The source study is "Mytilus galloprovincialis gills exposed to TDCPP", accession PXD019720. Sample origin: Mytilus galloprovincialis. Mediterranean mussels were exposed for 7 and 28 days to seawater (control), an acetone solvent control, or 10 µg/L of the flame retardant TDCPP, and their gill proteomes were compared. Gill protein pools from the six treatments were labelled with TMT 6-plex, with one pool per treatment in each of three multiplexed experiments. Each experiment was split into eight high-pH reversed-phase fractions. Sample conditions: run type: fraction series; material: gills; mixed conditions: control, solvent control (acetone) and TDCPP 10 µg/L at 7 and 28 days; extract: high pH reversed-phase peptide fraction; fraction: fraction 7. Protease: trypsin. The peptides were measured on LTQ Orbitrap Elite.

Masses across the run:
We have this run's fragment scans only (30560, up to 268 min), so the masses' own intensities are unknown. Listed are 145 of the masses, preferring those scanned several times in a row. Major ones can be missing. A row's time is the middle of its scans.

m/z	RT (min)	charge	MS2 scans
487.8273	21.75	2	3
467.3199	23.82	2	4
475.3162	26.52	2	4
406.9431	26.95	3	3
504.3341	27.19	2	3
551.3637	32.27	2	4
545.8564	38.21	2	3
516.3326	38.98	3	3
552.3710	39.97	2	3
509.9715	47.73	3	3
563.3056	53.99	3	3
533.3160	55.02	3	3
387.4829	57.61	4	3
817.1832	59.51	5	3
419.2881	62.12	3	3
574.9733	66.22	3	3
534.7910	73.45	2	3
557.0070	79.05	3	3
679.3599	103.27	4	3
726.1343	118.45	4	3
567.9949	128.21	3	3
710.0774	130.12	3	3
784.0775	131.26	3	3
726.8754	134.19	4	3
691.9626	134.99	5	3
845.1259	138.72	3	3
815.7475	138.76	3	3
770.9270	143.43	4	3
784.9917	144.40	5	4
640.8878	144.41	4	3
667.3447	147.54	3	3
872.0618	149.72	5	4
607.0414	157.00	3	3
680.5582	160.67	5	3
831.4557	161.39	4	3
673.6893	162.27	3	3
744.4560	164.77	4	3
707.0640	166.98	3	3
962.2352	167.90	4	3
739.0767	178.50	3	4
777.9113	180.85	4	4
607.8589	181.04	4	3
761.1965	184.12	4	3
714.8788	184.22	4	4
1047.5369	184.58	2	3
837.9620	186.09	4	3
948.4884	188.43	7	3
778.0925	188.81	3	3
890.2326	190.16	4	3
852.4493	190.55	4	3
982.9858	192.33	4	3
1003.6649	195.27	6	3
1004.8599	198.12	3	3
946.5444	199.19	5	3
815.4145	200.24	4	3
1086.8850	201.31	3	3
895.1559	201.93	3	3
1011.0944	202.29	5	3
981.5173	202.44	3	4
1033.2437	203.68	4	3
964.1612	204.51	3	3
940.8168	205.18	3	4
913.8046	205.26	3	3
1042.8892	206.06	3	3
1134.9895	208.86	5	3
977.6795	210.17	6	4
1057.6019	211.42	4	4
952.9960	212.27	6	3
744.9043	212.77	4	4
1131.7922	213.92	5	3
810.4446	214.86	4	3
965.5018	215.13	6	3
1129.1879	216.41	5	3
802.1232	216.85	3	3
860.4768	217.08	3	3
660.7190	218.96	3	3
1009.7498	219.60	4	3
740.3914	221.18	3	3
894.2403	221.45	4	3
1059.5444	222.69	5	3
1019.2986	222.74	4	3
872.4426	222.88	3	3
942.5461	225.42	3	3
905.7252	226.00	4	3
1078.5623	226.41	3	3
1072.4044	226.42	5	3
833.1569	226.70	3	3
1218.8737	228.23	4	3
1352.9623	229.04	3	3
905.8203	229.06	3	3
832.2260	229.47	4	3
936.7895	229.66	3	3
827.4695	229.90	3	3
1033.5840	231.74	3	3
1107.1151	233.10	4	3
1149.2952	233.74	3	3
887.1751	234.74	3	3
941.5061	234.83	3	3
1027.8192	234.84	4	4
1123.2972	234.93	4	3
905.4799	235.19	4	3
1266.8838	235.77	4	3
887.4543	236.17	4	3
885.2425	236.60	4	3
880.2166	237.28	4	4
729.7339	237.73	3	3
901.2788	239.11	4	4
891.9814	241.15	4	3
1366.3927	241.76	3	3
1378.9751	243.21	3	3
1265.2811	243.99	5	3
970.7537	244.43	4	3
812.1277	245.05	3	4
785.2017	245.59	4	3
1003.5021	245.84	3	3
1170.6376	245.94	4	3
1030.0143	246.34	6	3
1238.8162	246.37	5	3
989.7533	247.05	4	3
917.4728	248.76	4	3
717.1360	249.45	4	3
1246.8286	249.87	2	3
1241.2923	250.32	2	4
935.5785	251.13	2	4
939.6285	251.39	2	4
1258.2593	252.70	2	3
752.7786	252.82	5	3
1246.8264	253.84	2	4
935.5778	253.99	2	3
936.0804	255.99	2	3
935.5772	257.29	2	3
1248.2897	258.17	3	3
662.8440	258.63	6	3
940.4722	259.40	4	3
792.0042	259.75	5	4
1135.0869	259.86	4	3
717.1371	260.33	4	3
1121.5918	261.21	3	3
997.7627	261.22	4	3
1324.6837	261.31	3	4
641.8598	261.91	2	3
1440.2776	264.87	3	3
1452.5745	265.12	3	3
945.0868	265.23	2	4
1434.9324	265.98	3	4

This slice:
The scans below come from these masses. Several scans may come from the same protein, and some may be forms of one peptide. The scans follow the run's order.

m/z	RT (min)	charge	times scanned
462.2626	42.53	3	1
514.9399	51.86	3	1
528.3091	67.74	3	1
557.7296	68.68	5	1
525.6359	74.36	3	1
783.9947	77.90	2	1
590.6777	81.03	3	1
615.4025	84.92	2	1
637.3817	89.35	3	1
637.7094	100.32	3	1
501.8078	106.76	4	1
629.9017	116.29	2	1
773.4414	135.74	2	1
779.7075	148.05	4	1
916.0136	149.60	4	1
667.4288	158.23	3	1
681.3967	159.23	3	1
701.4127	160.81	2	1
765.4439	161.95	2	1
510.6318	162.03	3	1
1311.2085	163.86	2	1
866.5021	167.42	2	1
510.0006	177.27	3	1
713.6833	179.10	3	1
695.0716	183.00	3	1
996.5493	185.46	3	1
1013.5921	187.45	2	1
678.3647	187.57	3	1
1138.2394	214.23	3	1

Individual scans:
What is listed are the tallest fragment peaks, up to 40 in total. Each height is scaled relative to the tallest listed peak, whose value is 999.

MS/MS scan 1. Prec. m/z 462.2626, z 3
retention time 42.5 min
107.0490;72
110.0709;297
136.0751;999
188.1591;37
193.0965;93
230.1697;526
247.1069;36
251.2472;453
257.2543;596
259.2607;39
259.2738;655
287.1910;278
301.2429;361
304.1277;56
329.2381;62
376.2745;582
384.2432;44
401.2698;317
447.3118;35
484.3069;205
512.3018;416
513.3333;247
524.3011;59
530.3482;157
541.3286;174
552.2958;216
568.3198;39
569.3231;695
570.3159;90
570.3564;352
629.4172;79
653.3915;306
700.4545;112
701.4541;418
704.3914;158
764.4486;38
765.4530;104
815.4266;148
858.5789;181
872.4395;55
Shortlist: {"(tmt)-GPQGYT(-h2o)GHK(tmt)": "strong"}
From: Uncharacterized protein (MGAL_10B003274, A0A8B6EZW5)
Annotation:
* 110.0709 = Imm-H
* 136.0751 = Imm-Y
* 230.1697 = whole tag
* 247.1069 = int. YT(-h2o)
* 287.1910 = b1
* 304.1277 = int. GYT(-h2o)
* 376.2745 = y1
* 384.2432 = b2
* 484.3069 = a3
* 512.3018 = b3
* 513.3333 = y2
* 541.3286 = a4
* 552.2958 = b4-17
* 569.3231 = b4
* 570.3564 = y3
* 653.3915 = y4
* 815.4266 = b6
* 872.4395 = b7

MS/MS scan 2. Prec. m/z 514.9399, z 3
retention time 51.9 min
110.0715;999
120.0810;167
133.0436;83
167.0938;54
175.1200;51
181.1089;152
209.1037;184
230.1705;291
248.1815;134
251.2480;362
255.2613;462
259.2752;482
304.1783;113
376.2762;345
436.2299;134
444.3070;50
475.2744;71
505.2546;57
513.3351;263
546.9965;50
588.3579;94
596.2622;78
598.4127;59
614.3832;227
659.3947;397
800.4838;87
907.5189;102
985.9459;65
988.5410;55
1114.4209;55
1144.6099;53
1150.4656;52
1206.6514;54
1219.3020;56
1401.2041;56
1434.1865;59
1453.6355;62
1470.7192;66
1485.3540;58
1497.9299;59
Shortlist: {"HALNC(cam)FSVTHK(tmt)": "very strong"}
From: Uncharacterized protein (MGAL_10B066915, A0A8B6GLU9)
Annotation:
* 110.0715 = Imm-H
* 120.0810 = Imm-F
* 133.0436 = Imm-C(cam)
* 181.1089 = a2
* 209.1037 = b2
* 230.1705 = whole tag
* 304.1783 = b3-18
* 376.2762 = y1
* 436.2299 = b4
* 513.3351 = y2
* 596.2622 = b5
* 614.3832 = y3
* 800.4838 = y5

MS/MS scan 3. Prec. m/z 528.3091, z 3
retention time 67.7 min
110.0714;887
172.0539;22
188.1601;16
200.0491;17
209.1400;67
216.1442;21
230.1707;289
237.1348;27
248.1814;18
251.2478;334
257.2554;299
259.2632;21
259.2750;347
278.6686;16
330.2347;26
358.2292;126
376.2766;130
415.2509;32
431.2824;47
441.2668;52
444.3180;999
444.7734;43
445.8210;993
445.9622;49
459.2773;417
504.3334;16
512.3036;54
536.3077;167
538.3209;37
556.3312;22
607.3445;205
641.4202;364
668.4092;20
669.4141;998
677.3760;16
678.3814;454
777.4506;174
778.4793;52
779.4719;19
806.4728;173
Shortlist: {"(tmt)-QTPLHVAAC(cam)K(tmt)": "very strong"}
From: Uncharacterized protein (MGAL_10B005399, A0A8B6FD06)
Annotation:
* 110.0714 = Imm-H
* 209.1400 = int. HV-28
* 230.1707 = whole tag
* 237.1348 = int. HV
* 330.2347 = a1
* 358.2292 = b1
* 376.2766 = y1
* 431.2824 = a2
* 441.2668 = b2-18
* 459.2773 = b2
* 536.3077 = y2
* 538.3209 = b3-18
* 556.3312 = b3
* 607.3445 = y3
* 641.4202 = a4
* 669.4141 = b4
* 678.3814 = y4
* 777.4506 = y5
* 778.4793 = a5
* 806.4728 = b5

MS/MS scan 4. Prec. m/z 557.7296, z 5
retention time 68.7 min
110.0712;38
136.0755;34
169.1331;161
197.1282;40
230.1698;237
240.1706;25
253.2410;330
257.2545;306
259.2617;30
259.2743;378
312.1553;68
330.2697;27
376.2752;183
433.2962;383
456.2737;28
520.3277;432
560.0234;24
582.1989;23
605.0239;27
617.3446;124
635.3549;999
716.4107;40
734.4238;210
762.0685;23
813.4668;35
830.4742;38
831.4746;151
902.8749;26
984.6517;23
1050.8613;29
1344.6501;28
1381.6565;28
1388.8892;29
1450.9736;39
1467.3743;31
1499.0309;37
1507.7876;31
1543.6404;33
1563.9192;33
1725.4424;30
Shortlist: {"(tmt)-SRPK(tmt)PK(tmt)PDC(cam)SLPVDSGK(tmt)": "strong"}
From: BPTI/Kunitz inhibitor domain-containing protein (MGAL_10B017983, A0A8B6HLE6)
Annotation:
* 169.1331 = int. PV-28
* 197.1282 = int. PV
* 230.1698 = whole tag
* 312.1553 = int. PVD
* 376.2752 = y1
* 433.2962 = y2
* 456.2737 = b2-17
* 520.3277 = y3
* 617.3446 = y4-18
* 635.3549 = y4
* 716.4107 = y5-18
* 734.4238 = y5
* 813.4668 = y6-18
* 831.4746 = y6

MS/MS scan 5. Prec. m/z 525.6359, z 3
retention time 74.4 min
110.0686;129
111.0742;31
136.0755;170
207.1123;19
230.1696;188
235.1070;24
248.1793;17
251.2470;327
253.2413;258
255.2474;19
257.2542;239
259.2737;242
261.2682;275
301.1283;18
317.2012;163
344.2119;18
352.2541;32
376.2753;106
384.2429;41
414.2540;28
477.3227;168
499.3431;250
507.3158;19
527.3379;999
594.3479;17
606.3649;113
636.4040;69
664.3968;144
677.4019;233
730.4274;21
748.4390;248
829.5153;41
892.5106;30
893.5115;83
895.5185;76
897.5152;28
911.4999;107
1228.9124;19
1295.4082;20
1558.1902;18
Shortlist: {"(tmt)-SPLHYAAETK(tmt)": "very strong"}
From: Uncharacterized protein (MGAL_10B005399, A0A8B6FD06)
Annotation:
* 136.0755 = Imm-Y
* 207.1123 = int. YA-28
* 230.1696 = whole tag
* 235.1070 = int. YA
* 301.1283 = int. HY
* 317.2012 = b1
* 376.2753 = y1
* 414.2540 = b2
* 477.3227 = y2
* 499.3431 = a3
* 527.3379 = b3
* 606.3649 = y3
* 636.4040 = a4
* 664.3968 = b4
* 677.4019 = y4
* 730.4274 = y5-18
* 748.4390 = y5
* 911.4999 = y6

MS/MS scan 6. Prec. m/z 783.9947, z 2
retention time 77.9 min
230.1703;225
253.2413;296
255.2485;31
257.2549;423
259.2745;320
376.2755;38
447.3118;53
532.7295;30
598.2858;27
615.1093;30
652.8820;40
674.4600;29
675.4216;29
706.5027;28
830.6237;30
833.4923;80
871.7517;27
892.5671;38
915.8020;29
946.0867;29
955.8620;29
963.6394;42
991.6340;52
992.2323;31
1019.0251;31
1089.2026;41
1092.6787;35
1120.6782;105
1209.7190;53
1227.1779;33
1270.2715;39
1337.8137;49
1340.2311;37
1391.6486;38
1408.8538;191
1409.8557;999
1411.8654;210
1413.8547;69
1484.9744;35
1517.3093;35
Shortlist: {"(tmt)-FK(tmt)GTVEAK(tmt)": "strong"}
From: Glyceraldehyde-3-phosphate dehydrogenase (MGAL_10B004219, A0A8B6DZ81)
Annotation:
* 230.1703 = whole tag
* 376.2755 = y1
* 447.3118 = y2
* 675.4216 = y4
* 706.5027 = a2
* 833.4923 = y6
* 892.5671 = b4
* 963.6394 = a5
* 991.6340 = b5
* 1092.6787 = a6
* 1120.6782 = b6

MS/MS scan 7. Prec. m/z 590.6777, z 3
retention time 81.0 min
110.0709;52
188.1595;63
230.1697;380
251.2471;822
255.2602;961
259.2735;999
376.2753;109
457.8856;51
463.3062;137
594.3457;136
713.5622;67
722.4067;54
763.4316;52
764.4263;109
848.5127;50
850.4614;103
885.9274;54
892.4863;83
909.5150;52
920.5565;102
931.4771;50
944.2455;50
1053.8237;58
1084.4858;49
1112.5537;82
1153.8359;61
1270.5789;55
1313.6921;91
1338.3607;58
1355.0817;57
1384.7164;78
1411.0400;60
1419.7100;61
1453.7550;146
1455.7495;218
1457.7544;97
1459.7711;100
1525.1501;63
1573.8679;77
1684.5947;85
Shortlist: {"(tmt)-AK(tmt)FDQQMSK(tmt)": "strong"}
From: Uncharacterized protein (MGAL_10B066915, A0A8B6GLU9)
Annotation:
* 230.1697 = whole tag
* 376.2753 = y1
* 463.3062 = y2
* 594.3457 = y3
* 722.4067 = y4
* 850.4614 = y5
* 920.5565 = b4
* 1112.5537 = y7

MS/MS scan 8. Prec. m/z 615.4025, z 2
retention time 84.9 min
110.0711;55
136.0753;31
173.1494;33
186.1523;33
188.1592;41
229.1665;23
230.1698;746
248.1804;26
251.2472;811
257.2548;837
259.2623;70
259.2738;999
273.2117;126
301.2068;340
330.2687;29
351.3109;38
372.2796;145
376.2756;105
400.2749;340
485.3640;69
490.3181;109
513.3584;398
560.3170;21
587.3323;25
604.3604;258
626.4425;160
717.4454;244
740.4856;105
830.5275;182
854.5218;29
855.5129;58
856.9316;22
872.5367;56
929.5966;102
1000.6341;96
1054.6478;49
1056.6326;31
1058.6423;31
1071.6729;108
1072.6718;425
Shortlist: {"(tmt)-AVIINNK(tmt)": "strong"}
From: Caspase 7 (MGAL_10B020689, A0A8B6CB06)
Annotation:
* 230.1698 = whole tag
* 273.2117 = a1
* 301.2068 = b1
* 372.2796 = a2
* 376.2756 = y1
* 400.2749 = b2
* 485.3640 = a3
* 490.3181 = y2
* 513.3584 = b3
* 587.3323 = y3-17
* 604.3604 = y3
* 626.4425 = b4
* 717.4454 = y4
* 740.4856 = b5
* 830.5275 = y5
* 854.5218 = b6
* 929.5966 = y6

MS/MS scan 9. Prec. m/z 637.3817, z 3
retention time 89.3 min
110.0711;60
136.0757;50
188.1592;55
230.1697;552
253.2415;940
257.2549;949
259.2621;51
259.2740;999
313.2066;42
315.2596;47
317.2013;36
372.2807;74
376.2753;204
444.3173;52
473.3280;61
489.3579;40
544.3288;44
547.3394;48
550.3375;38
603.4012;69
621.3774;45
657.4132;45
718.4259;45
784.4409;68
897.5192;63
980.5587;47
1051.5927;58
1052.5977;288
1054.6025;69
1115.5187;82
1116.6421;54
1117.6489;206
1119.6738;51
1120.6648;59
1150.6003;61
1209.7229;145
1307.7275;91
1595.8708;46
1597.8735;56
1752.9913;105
Shortlist: {"(tmt)-LK(tmt)NGASYDNIK(tmt)": "strong"}
From: a variant or close relative of Glyceraldehyde-3-phosphate dehydrogenase (MGAL_10B004219, A0A8B6DZ81)
Annotation:
* 136.0757 = Imm-Y
* 230.1697 = whole tag
* 315.2596 = a1
* 376.2753 = y1
* 489.3579 = y2
* 603.4012 = y3
* 718.4259 = y4
* 784.4409 = y10^2+
* 1307.7275 = b8

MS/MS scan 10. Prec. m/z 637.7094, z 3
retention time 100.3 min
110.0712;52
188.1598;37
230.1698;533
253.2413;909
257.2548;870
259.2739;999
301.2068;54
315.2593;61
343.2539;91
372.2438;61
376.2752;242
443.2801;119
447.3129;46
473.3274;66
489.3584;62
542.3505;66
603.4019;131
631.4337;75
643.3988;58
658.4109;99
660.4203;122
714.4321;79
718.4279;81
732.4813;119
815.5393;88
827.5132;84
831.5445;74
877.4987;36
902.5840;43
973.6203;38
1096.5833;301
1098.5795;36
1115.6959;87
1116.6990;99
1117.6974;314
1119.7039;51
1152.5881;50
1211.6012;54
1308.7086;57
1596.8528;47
Against scan 9, the neutral mass is about 0.98 Da heavier. Shared peaks include scan 9's y1, y2, y3 and y4. Shifted by that mass: that scan's b8 to 1308.7086.
Shortlist: {"(tmt)-LK(tmt)N(deam)GASYDNIK(tmt)": "very strong"}
From: a variant or close relative of Glyceraldehyde-3-phosphate dehydrogenase (MGAL_10B004219, A0A8B6DZ81)
Annotation:
* 230.1698 = whole tag
* 315.2593 = a1
* 343.2539 = b1
* 376.2752 = y1
* 489.3584 = y2
* 603.4019 = y3
* 718.4279 = y4
* 815.5393 = b3
* 1096.5833 = y8
* 1211.6012 = y9
* 1308.7086 = b8

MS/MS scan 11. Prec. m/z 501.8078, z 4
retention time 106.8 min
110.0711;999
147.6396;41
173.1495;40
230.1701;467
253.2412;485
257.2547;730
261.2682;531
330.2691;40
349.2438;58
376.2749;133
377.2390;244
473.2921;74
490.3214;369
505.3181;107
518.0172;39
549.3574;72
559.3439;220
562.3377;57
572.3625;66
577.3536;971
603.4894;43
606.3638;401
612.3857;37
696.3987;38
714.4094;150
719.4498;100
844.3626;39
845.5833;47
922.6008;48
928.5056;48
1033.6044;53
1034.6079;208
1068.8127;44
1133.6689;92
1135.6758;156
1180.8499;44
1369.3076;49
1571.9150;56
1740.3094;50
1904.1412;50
Shortlist: {"(tmt)-FLSHVDK(tmt)ITEK(tmt)": "very strong"}
From: thiopurine S-methyltransferase (MGAL_10B062599, A0A8B6DL36)
Annotation:
* 110.0711 = Imm-H
* 230.1701 = whole tag
* 349.2438 = a1
* 376.2749 = y1
* 377.2390 = b1
* 473.2921 = int. DK(tmt)
* 490.3214 = b2
* 505.3181 = y2
* 549.3574 = a3
* 559.3439 = b3-18
* 572.3625 = int. VDK(tmt)
* 577.3536 = b3
* 606.3638 = y3
* 696.3987 = b4-18
* 714.4094 = b4
* 719.4498 = y4
* 928.5056 = b6

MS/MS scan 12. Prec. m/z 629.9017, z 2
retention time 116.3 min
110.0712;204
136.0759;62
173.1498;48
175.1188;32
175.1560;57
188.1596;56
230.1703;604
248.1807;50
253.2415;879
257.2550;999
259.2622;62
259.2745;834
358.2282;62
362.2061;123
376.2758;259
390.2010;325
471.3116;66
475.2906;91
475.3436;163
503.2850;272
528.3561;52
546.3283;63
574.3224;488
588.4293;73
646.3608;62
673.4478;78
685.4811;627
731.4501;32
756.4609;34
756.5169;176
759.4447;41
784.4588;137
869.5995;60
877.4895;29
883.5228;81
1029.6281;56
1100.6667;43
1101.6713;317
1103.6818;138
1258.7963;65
Shortlist: {"(tmt)-C(cam)LAPLVK(tmt)": "very strong"}
From: Glyceraldehyde-3-phosphate dehydrogenase (MGAL_10B004219, A0A8B6DZ81)
Annotation:
* 230.1703 = whole tag
* 362.2061 = a1
* 376.2758 = y1
* 390.2010 = b1
* 475.2906 = a2
* 475.3436 = y2
* 503.2850 = b2
* 546.3283 = a3
* 574.3224 = b3
* 588.4293 = y3
* 685.4811 = y4
* 756.4609 = a5
* 756.5169 = y5
* 784.4588 = b5
* 869.5995 = y6
* 883.5228 = b6
* 1258.7963 = prec

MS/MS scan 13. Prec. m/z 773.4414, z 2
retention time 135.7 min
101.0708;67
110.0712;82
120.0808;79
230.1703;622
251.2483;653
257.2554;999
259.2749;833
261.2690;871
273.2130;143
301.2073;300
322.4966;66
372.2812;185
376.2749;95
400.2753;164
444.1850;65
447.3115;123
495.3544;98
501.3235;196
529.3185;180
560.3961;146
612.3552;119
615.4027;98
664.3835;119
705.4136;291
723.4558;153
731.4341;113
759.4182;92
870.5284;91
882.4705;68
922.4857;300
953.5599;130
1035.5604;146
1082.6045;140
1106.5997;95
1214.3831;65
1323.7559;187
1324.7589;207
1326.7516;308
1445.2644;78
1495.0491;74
Shortlist: {"(tmt)-AVEM(ox)FYLAK(tmt)": "very strong"}
From: thiopurine S-methyltransferase (MGAL_10B062599, A0A8B6DL36)
Annotation:
* 120.0808 = Imm-F
* 230.1703 = whole tag
* 273.2130 = a1
* 301.2073 = b1
* 372.2812 = a2
* 376.2749 = y1
* 400.2753 = b2
* 447.3115 = y2
* 501.3235 = a3
* 529.3185 = b3
* 560.3961 = y3
* 612.3552 = b4-64
* 723.4558 = y4
* 759.4182 = b5-64
* 870.5284 = y5
* 922.4857 = b6-64
* 953.5599 = y6-64
* 1082.6045 = y7-64
* 1106.5997 = b8-64

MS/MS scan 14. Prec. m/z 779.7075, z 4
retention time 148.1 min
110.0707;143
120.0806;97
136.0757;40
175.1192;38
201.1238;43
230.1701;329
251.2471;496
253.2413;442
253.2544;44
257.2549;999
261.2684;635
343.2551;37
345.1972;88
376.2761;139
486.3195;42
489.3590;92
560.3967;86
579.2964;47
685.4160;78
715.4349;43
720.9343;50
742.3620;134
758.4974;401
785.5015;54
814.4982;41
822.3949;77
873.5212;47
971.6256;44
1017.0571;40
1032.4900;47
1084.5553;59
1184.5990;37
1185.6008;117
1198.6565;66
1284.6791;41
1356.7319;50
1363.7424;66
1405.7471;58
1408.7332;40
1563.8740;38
Shortlist: {"(tmt)-DGK(tmt)LVINGNAITVFGERDPTAIK(tmt)": "strong"}
From: Glyceraldehyde-3-phosphate dehydrogenase (MGAL_10B004219, A0A8B6DZ81)
Annotation:
* 120.0806 = Imm-F
* 230.1701 = whole tag
* 345.1972 = b1
* 376.2761 = y1
* 486.3195 = b5^2+
* 489.3590 = y2
* 560.3967 = y3
* 685.4160 = b9^2+
* 720.9343 = b10^2+
* 758.4974 = y5
* 873.5212 = y6
* 971.6256 = b5
* 1198.6565 = y9-17

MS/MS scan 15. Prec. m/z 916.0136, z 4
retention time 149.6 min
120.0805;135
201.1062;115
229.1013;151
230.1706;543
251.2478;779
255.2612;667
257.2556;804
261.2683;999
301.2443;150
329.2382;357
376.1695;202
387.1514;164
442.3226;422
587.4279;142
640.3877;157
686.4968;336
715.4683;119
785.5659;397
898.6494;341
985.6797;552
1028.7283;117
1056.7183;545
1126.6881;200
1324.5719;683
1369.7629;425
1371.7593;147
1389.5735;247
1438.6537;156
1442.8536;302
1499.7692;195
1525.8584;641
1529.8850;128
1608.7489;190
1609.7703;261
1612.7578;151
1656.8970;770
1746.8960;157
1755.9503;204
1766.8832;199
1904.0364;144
Shortlist: {"(tmt)-K(tmt)VVISAPSSDSPMFVMGVNEEK(tmt)YTK(tmt) at M+1": "very strong"}
From: Glyceraldehyde-3-phosphate dehydrogenase (MGAL_10B004219, A0A8B6DZ81)
Annotation:
* 120.0805 = Imm-F
* 230.1706 = whole tag
* 376.1695 = int. PMF
* 387.1514 = int. PSSD
* 587.4279 = b1
* 640.3877 = y3
* 686.4968 = b2
* 785.5659 = b3
* 898.6494 = b4
* 985.6797 = b5
* 1028.7283 = a6
* 1056.7183 = b6
* 1126.6881 = y5
* 1369.7629 = y7
* 1442.8536 = b10
* 1525.8584 = y9
* 1529.8850 = b11
* 1656.8970 = y10
* 1755.9503 = y11

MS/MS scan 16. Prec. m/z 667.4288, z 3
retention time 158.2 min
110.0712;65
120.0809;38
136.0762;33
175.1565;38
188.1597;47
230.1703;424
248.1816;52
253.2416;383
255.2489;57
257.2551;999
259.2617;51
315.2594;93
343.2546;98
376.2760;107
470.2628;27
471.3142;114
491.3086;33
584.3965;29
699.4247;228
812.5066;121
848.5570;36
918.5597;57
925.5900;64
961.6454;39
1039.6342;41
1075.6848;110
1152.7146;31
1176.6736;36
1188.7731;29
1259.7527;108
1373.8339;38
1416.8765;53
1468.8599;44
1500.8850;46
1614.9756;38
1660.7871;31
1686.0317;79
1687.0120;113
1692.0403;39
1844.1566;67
Shortlist: {"(tmt)-IQIDLINLK(tmt)N(deam)K(tmt)": "very strong"}
From: C-type lectin domain-containing protein (AM593_10450, A0A3L5TS86)
Annotation:
* 230.1703 = whole tag
* 315.2594 = a1
* 343.2546 = b1
* 376.2760 = y1
* 470.2628 = int. QIDL
* 471.3142 = b2
* 491.3086 = y2
* 584.3965 = b3
* 699.4247 = b4
* 812.5066 = b5
* 848.5570 = y3
* 925.5900 = b6
* 961.6454 = y4
* 1039.6342 = b7
* 1075.6848 = y5
* 1152.7146 = b8
* 1188.7731 = y6
* 1416.8765 = y8

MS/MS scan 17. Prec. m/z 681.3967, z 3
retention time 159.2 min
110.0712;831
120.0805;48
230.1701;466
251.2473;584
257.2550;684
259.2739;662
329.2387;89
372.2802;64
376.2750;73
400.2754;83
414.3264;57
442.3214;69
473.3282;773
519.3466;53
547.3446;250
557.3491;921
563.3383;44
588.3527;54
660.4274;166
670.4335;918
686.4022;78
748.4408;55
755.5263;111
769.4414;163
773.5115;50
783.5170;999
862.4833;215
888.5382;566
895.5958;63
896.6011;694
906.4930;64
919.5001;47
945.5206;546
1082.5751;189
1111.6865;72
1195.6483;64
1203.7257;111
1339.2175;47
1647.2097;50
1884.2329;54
Shortlist: {"(tmt)-VIDLLLHM(ox)NK(tmt)VDSA": "very strong"}
From: Glyceraldehyde-3-phosphate dehydrogenase (MGAL_10B004219, A0A8B6DZ81)
Annotation:
* 110.0712 = Imm-H
* 230.1701 = whole tag
* 329.2387 = b1
* 414.3264 = a2
* 442.3214 = b2
* 557.3491 = b3
* 670.4335 = b4
* 686.4022 = int. NK(tmt)VD
* 748.4408 = y5
* 755.5263 = a5
* 783.5170 = b5
* 862.4833 = y6
* 896.6011 = b6
* 945.5206 = y7-64
* 1082.5751 = y8-64

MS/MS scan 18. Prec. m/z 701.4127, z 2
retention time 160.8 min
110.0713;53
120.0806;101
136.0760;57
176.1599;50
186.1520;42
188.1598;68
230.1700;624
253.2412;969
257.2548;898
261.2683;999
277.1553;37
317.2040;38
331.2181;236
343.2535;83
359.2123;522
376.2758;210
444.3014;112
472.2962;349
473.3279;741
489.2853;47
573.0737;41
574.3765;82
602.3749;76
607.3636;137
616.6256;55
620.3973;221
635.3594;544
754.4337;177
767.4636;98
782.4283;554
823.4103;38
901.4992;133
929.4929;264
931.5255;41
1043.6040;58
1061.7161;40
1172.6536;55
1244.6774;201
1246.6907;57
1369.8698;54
Shortlist: {"(tmt)-ELYFFPK(tmt)": "very strong"}
From: Caspase 7 (MGAL_10B020689, A0A8B6CB06)
Annotation:
* 120.0806 = Imm-F
* 136.0760 = Imm-Y
* 230.1700 = whole tag
* 277.1553 = int. LY
* 331.2181 = a1
* 359.2123 = b1
* 376.2758 = y1
* 444.3014 = a2
* 472.2962 = b2
* 473.3279 = y2
* 607.3636 = a3
* 620.3973 = y3
* 635.3594 = b3
* 754.4337 = a4
* 767.4636 = y4
* 782.4283 = b4
* 901.4992 = a5
* 929.4929 = b5
* 1043.6040 = y6

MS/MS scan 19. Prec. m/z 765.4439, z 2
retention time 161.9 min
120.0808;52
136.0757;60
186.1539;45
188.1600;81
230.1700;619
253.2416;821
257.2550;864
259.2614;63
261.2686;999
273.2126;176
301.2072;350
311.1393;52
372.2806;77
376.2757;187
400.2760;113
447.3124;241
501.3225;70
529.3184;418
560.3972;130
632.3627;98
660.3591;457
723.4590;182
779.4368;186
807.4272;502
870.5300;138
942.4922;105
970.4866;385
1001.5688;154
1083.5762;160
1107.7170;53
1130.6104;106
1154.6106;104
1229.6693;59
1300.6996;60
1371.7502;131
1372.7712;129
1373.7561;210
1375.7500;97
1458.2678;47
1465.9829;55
Compared with scan 13, this peptide measures about 16.00 Da lighter. Shared peaks include scan 13's b1, b2, b3, y1, y2, y3, y4 and y5.
Shortlist: {"(tmt)-AVEMFYLAK(tmt)": "very strong"}
From: thiopurine S-methyltransferase (MGAL_10B062599, A0A8B6DL36)
Annotation:
* 120.0808 = Imm-F
* 136.0757 = Imm-Y
* 230.1700 = whole tag
* 273.2126 = a1
* 301.2072 = b1
* 311.1393 = int. FY
* 372.2806 = a2
* 376.2757 = y1
* 400.2760 = b2
* 447.3124 = y2
* 501.3225 = a3
* 529.3184 = b3
* 560.3972 = y3
* 632.3627 = a4
* 660.3591 = b4
* 723.4590 = y4
* 779.4368 = a5
* 807.4272 = b5
* 870.5300 = y5
* 942.4922 = a6
* 970.4866 = b6
* 1001.5688 = y6
* 1083.5762 = b7
* 1130.6104 = y7
* 1154.6106 = b8
* 1229.6693 = y8

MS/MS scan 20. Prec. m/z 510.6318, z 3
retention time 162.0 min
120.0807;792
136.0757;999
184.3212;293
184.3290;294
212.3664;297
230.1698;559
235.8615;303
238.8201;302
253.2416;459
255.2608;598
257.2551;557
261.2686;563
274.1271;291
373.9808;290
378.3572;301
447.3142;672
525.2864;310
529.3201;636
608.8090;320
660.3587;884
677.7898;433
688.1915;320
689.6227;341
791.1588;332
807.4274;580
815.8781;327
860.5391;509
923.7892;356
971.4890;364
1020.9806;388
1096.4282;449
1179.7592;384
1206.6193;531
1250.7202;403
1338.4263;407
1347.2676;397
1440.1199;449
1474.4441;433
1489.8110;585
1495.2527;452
The same neutral mass as scan 19, in a different charge state and at about the same time. Recurring here: scan 19's b3, b4, b5 and y2.
Shortlist: {"(tmt)-AVEMFYLAK(tmt)": "strong"}
From: thiopurine S-methyltransferase (MGAL_10B062599, A0A8B6DL36)
Annotation:
* 120.0807 = Imm-F
* 136.0757 = Imm-Y
* 230.1698 = whole tag
* 447.3142 = y2
* 529.3201 = b3
* 660.3587 = b4
* 807.4274 = b5

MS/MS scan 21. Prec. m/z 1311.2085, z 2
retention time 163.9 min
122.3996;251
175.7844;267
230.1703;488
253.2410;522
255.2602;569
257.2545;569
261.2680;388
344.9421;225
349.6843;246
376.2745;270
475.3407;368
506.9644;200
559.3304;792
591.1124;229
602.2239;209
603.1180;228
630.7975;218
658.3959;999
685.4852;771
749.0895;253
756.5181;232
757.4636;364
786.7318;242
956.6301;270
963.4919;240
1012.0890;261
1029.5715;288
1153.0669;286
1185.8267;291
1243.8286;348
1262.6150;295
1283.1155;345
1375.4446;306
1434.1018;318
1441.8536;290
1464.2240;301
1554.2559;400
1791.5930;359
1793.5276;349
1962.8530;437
Relative to scan 12, this peptide measures about 1362.61 Da heavier. Shared peaks include scan 12's y1, y2, y4 and y5.
Shortlist: {"(tmt)-DLTVVSNASC(cam)TTNC(cam)LAPLVK(tmt)": "strong"}
From: Glyceraldehyde-3-phosphate dehydrogenase (MGAL_10B004219, A0A8B6DZ81)
Annotation:
* 230.1703 = whole tag
* 376.2745 = y1
* 475.3407 = y2
* 559.3304 = b3
* 658.3959 = b4
* 685.4852 = y4
* 756.5181 = y5
* 757.4636 = b5
* 1029.5715 = b8

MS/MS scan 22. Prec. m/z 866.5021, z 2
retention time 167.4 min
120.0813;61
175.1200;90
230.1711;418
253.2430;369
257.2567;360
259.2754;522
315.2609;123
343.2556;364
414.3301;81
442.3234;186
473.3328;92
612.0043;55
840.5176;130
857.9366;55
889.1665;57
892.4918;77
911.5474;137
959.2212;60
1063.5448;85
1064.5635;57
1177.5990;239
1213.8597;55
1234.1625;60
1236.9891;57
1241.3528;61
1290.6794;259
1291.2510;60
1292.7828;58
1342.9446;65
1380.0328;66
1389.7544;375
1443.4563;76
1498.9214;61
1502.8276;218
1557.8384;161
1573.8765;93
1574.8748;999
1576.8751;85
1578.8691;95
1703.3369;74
Shortlist: {"(tmt)-LVINGNAITVFGER": "very strong"}
From: Glyceraldehyde-3-phosphate dehydrogenase (MGAL_10B004219, A0A8B6DZ81)
Annotation:
* 120.0813 = Imm-F
* 175.1200 = y1
* 230.1711 = whole tag
* 315.2609 = a1
* 343.2556 = b1
* 414.3301 = a2
* 442.3234 = b2
* 840.5176 = b6
* 892.4918 = y8
* 911.5474 = b7
* 1177.5990 = y11
* 1290.6794 = y12
* 1389.7544 = y13

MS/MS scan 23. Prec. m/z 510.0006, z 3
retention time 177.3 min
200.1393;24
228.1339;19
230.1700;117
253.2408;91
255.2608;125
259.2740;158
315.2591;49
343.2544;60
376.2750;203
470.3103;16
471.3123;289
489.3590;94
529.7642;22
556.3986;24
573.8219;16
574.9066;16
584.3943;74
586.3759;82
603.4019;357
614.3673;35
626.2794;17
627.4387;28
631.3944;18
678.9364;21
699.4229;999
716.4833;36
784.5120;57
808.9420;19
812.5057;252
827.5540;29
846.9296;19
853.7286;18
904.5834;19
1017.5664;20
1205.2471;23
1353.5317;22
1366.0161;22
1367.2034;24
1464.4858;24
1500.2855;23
Relative to scan 16, this peptide measures about 472.28 Da lighter. Shared peaks include scan 16's b1, b2, b3, b4, b5 and y1. Moved by the same mass: that scan's y4 to 489.3590 (y2 here), y5 to 603.4019 (y3 here), y6 to 716.4833 (y4 here).
Shortlist: {"(tmt)-IQIDLINLK(tmt)": "very strong"}
From: C-type lectin domain-containing protein (AM593_10450, A0A3L5TS86)
Annotation:
* 200.1393 = int. IN-28
* 228.1339 = int. IN
* 230.1700 = whole tag
* 315.2591 = a1
* 343.2544 = b1
* 376.2750 = y1
* 471.3123 = b2
* 489.3590 = y2
* 556.3986 = a3
* 584.3943 = b3
* 586.3759 = y3-17
* 603.4019 = y3
* 699.4229 = b4
* 716.4833 = y4
* 784.5120 = a5
* 812.5057 = b5

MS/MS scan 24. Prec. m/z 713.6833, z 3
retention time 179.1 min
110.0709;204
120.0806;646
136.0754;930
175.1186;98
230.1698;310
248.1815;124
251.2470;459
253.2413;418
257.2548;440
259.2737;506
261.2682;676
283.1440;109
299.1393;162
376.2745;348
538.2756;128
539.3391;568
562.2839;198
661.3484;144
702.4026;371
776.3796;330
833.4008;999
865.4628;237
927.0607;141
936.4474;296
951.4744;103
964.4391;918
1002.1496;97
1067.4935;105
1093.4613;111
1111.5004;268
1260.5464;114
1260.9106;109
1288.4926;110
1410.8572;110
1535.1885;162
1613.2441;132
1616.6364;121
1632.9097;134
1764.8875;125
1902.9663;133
Shortlist: {"(tmt)-SMNVDGMFYYYYK(tmt)": "very strong"}
From: thiopurine S-methyltransferase (MGAL_10B062599, A0A8B6DL36)
Annotation:
* 120.0806 = Imm-F
* 136.0754 = Imm-Y
* 230.1698 = whole tag
* 376.2745 = y1
* 539.3391 = y2
* 562.2839 = b3
* 661.3484 = b4
* 702.4026 = y3
* 776.3796 = b5
* 833.4008 = b6
* 865.4628 = y4
* 936.4474 = a7
* 964.4391 = b7
* 1111.5004 = b8

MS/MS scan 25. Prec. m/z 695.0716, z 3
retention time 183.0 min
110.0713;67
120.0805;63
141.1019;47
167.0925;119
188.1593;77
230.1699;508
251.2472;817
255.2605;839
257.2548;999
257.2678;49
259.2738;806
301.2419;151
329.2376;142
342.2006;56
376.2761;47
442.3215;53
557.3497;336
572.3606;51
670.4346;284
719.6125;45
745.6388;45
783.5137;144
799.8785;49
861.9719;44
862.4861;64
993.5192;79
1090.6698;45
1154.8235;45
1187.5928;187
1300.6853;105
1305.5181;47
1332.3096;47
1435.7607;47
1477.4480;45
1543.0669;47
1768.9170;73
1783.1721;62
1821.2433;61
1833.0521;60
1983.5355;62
Compared with scan 17, the neutral mass is about 41.02 Da heavier. The peaks in common include scan 17's b1, b2, b3, b4, b5 and y6.
Shortlist: {"(tmt)-VIDLLLH(cam)MNK(tmt)VDSA": "strong"}
From: Glyceraldehyde-3-phosphate dehydrogenase (MGAL_10B004219, A0A8B6DZ81)
Annotation:
* 110.0713 = Imm-H
* 230.1699 = whole tag
* 301.2419 = a1
* 329.2376 = b1
* 342.2006 = int. IDL
* 442.3215 = b2
* 557.3497 = b3
* 572.3606 = int. K(tmt)VD
* 670.4346 = b4
* 783.5137 = b5
* 862.4861 = y6
* 993.5192 = y7
* 1090.6698 = b7
* 1187.5928 = y8
* 1300.6853 = y9

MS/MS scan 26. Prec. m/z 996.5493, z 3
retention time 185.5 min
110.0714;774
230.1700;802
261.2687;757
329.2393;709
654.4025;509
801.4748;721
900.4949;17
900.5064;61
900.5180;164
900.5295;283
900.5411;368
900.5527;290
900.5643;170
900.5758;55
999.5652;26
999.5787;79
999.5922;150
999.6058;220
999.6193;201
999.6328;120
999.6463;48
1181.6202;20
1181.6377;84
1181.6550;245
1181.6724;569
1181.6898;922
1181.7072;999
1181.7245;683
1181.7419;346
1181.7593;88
Shortlist: {"(tmt)-VPVEFVVQHNENANPPTLFLPLQR": "strong"}
From: Mannosyl-oligosaccharide glucosidase (MGAL_10B082027, A0A8B6FVC7)
Annotation:
* 110.0714 = Imm-H
* 230.1700 = whole tag
* 329.2393 = b1
* 654.4025 = b4
* 801.4748 = b5
* 900.5411 = b6
* 999.6058 = b7
* 1181.6202 = b19^2+
* 1181.7072 = y10

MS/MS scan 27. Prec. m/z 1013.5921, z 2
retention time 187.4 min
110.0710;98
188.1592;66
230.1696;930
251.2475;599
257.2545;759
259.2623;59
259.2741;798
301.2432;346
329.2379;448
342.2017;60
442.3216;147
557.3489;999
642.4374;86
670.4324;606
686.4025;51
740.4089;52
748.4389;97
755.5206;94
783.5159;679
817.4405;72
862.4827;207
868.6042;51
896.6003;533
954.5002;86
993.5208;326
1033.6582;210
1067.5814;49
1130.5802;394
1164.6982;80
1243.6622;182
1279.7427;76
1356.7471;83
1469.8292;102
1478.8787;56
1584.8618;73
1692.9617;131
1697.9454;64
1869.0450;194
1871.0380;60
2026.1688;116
Against scan 25, the neutral mass is about 57.02 Da lighter. Recurring here: scan 25's b1, b2, b3, b4, b5, y6 and y7. Shifted by that mass: scan 25's b7 to 1033.6582, y8 to 1130.5802, y9 to 1243.6622.
Shortlist: {"(tmt)-VIDLLLHMNK(tmt)VDSA": "very strong"}
From: Glyceraldehyde-3-phosphate dehydrogenase (MGAL_10B004219, A0A8B6DZ81)
Annotation:
* 110.0710 = Imm-H
* 230.1696 = whole tag
* 301.2432 = a1
* 329.2379 = b1
* 342.2017 = int. IDL
* 442.3216 = b2
* 557.3489 = b3
* 642.4374 = a4
* 670.4324 = b4
* 686.4025 = int. NK(tmt)VD
* 740.4089 = int. HMNK(tmt)
* 748.4389 = y5
* 755.5206 = a5
* 783.5159 = b5
* 862.4827 = y6
* 868.6042 = a6
* 896.6003 = b6
* 993.5208 = y7
* 1033.6582 = b7
* 1130.5802 = y8
* 1164.6982 = b8
* 1243.6622 = y9
* 1356.7471 = y10
* 1469.8292 = y11
* 1584.8618 = y12
* 1697.9454 = y13
* 2026.1688 = prec

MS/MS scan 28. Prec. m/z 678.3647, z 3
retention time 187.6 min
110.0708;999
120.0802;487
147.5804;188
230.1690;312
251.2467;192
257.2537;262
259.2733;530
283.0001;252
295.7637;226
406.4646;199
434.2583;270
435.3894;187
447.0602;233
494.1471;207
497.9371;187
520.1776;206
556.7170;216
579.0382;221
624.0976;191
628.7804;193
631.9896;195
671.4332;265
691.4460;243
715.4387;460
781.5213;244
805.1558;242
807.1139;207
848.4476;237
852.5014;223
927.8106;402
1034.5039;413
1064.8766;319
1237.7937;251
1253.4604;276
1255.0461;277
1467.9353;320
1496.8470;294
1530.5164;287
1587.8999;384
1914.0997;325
Shortlist: {"(tmt)-GFLWDEGFHNLLISR": "strong"}
From: Mannosyl-oligosaccharide glucosidase (MGAL_10B082027, A0A8B6FVC7)
Annotation:
* 110.0708 = Imm-H
* 120.0802 = Imm-F
* 230.1690 = whole tag
* 434.2583 = b2
* 715.4387 = y6
* 848.4476 = b5
* 852.5014 = y7
* 1034.5039 = b7

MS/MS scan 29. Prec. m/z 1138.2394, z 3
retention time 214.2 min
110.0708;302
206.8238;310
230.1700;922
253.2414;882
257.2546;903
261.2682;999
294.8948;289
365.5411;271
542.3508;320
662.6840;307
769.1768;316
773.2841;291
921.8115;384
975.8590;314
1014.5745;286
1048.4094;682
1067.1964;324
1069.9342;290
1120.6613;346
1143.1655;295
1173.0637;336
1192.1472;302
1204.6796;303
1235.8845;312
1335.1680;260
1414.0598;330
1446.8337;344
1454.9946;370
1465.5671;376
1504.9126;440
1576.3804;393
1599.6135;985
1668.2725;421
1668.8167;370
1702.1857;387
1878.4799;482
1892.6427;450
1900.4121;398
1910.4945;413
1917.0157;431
Shortlist: {"(tmt)-AGIALNDNFVK(tmt)LVSWYDNEYGYSC(cam)R": "weak"}
From: Glyceraldehyde-3-phosphate dehydrogenase (MGAL_10B004219, A0A8B6DZ81), if the peptide is right
Annotation:
* 230.1700 = whole tag
* 542.3508 = b4
* 1048.4094 = y8
* 1599.6135 = y12

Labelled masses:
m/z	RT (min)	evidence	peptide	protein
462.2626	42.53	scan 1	(tmt)-GPQGYT(-h2o)GHK(tmt)	Uncharacterized protein (A0A8B6EZW5)
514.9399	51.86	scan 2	HALNC(cam)FSVTHK(tmt)	Uncharacterized protein (A0A8B6GLU9)
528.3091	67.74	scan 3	(tmt)-QTPLHVAAC(cam)K(tmt)	Uncharacterized protein (A0A8B6FD06)
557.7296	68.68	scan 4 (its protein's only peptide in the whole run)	(tmt)-SRPK(tmt)PK(tmt)PDC(cam)SLPVDSGK(tmt)	BPTI/Kunitz inhibitor domain-containing protein (A0A8B6HLE6) (rests on one peptide)
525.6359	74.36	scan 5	(tmt)-SPLHYAAETK(tmt)	Uncharacterized protein (A0A8B6FD06)
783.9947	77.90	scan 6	(tmt)-FK(tmt)GTVEAK(tmt)	Glyceraldehyde-3-phosphate dehydrogenase (A0A8B6DZ81)
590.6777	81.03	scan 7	(tmt)-AK(tmt)FDQQMSK(tmt)	Uncharacterized protein (A0A8B6GLU9)
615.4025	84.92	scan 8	(tmt)-AVIINNK(tmt)	Caspase 7 (A0A8B6CB06)
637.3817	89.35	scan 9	(tmt)-LK(tmt)NGASYDNIK(tmt)	a variant or close relative of Glyceraldehyde-3-phosphate dehydrogenase (A0A8B6DZ81)
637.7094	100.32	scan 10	(tmt)-LK(tmt)N(deam)GASYDNIK(tmt)	a variant or close relative of Glyceraldehyde-3-phosphate dehydrogenase (A0A8B6DZ81)
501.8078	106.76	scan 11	(tmt)-FLSHVDK(tmt)ITEK(tmt)	thiopurine S-methyltransferase (A0A8B6DL36)
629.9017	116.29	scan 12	(tmt)-C(cam)LAPLVK(tmt)	Glyceraldehyde-3-phosphate dehydrogenase (A0A8B6DZ81)
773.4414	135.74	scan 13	(tmt)-AVEM(ox)FYLAK(tmt)	thiopurine S-methyltransferase (A0A8B6DL36)
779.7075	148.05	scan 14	(tmt)-DGK(tmt)LVINGNAITVFGERDPTAIK(tmt)	Glyceraldehyde-3-phosphate dehydrogenase (A0A8B6DZ81)
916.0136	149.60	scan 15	(tmt)-K(tmt)VVISAPSSDSPMFVMGVNEEK(tmt)YTK(tmt) at M+1	Glyceraldehyde-3-phosphate dehydrogenase (A0A8B6DZ81)
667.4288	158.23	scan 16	(tmt)-IQIDLINLK(tmt)N(deam)K(tmt)	C-type lectin domain-containing protein (A0A3L5TS86)
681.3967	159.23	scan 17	(tmt)-VIDLLLHM(ox)NK(tmt)VDSA	Glyceraldehyde-3-phosphate dehydrogenase (A0A8B6DZ81)
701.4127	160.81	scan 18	(tmt)-ELYFFPK(tmt)	Caspase 7 (A0A8B6CB06)
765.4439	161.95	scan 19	(tmt)-AVEMFYLAK(tmt)	thiopurine S-methyltransferase (A0A8B6DL36)
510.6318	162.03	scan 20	(tmt)-AVEMFYLAK(tmt)	thiopurine S-methyltransferase (A0A8B6DL36)
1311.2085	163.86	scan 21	(tmt)-DLTVVSNASC(cam)TTNC(cam)LAPLVK(tmt)	Glyceraldehyde-3-phosphate dehydrogenase (A0A8B6DZ81)
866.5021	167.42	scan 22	(tmt)-LVINGNAITVFGER	Glyceraldehyde-3-phosphate dehydrogenase (A0A8B6DZ81)
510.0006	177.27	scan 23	(tmt)-IQIDLINLK(tmt)	C-type lectin domain-containing protein (A0A3L5TS86)
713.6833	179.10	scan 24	(tmt)-SMNVDGMFYYYYK(tmt)	thiopurine S-methyltransferase (A0A8B6DL36)
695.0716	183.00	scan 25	(tmt)-VIDLLLH(cam)MNK(tmt)VDSA	Glyceraldehyde-3-phosphate dehydrogenase (A0A8B6DZ81)
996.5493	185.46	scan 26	(tmt)-VPVEFVVQHNENANPPTLFLPLQR	Mannosyl-oligosaccharide glucosidase (A0A8B6FVC7)
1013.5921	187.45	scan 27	(tmt)-VIDLLLHMNK(tmt)VDSA	Glyceraldehyde-3-phosphate dehydrogenase (A0A8B6DZ81)
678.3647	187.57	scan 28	(tmt)-GFLWDEGFHNLLISR	Mannosyl-oligosaccharide glucosidase (A0A8B6FVC7)
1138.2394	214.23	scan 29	(tmt)-AGIALNDNFVK(tmt)LVSWYDNEYGYSC(cam)R (uncertain)	Glyceraldehyde-3-phosphate dehydrogenase (A0A8B6DZ81), if the peptide is right

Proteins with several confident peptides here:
- Scans 2 and 7: 2 peptides of Uncharacterized protein (MGAL_10B066915, A0A8B6GLU9). These scans cover residues 85-93 and 279-289 of its 369 residues.
- Scans 3 and 5: 2 peptides of Uncharacterized protein (MGAL_10B005399, A0A8B6FD06). These scans cover residues 366-375 and 433-442 of its 596 residues.
- Scans 6, 9, 10, 12, 14, 15, 17, 21, 22, 25 and 27: 8 peptides of Glyceraldehyde-3-phosphate dehydrogenase (MGAL_10B004219, A0A8B6DZ81) or of its close relatives. Scan 29 may belong here too.
- Scans 8 and 18: 2 peptides of Caspase 7 (MGAL_10B020689, A0A8B6CB06). These scans cover residues 61-67 and 293-299 of its 300 residues.
- Scans 11, 13, 19, 20 and 24: 3 peptides of thiopurine S-methyltransferase (MGAL_10B062599, A0A8B6DL36). These scans cover residues 23-33, 47-55 and 199-211 of its 214 residues.
- Scans 16 and 23: 2 peptides of C-type lectin domain-containing protein (AM593_10450, A0A3L5TS86). These scans cover residues 314-324 of its 330 residues.
- Scans 26 and 28: 2 peptides of Mannosyl-oligosaccharide glucosidase (MGAL_10B082027, A0A8B6FVC7). These scans cover residues 418-432 and 469-492 of its 820 residues.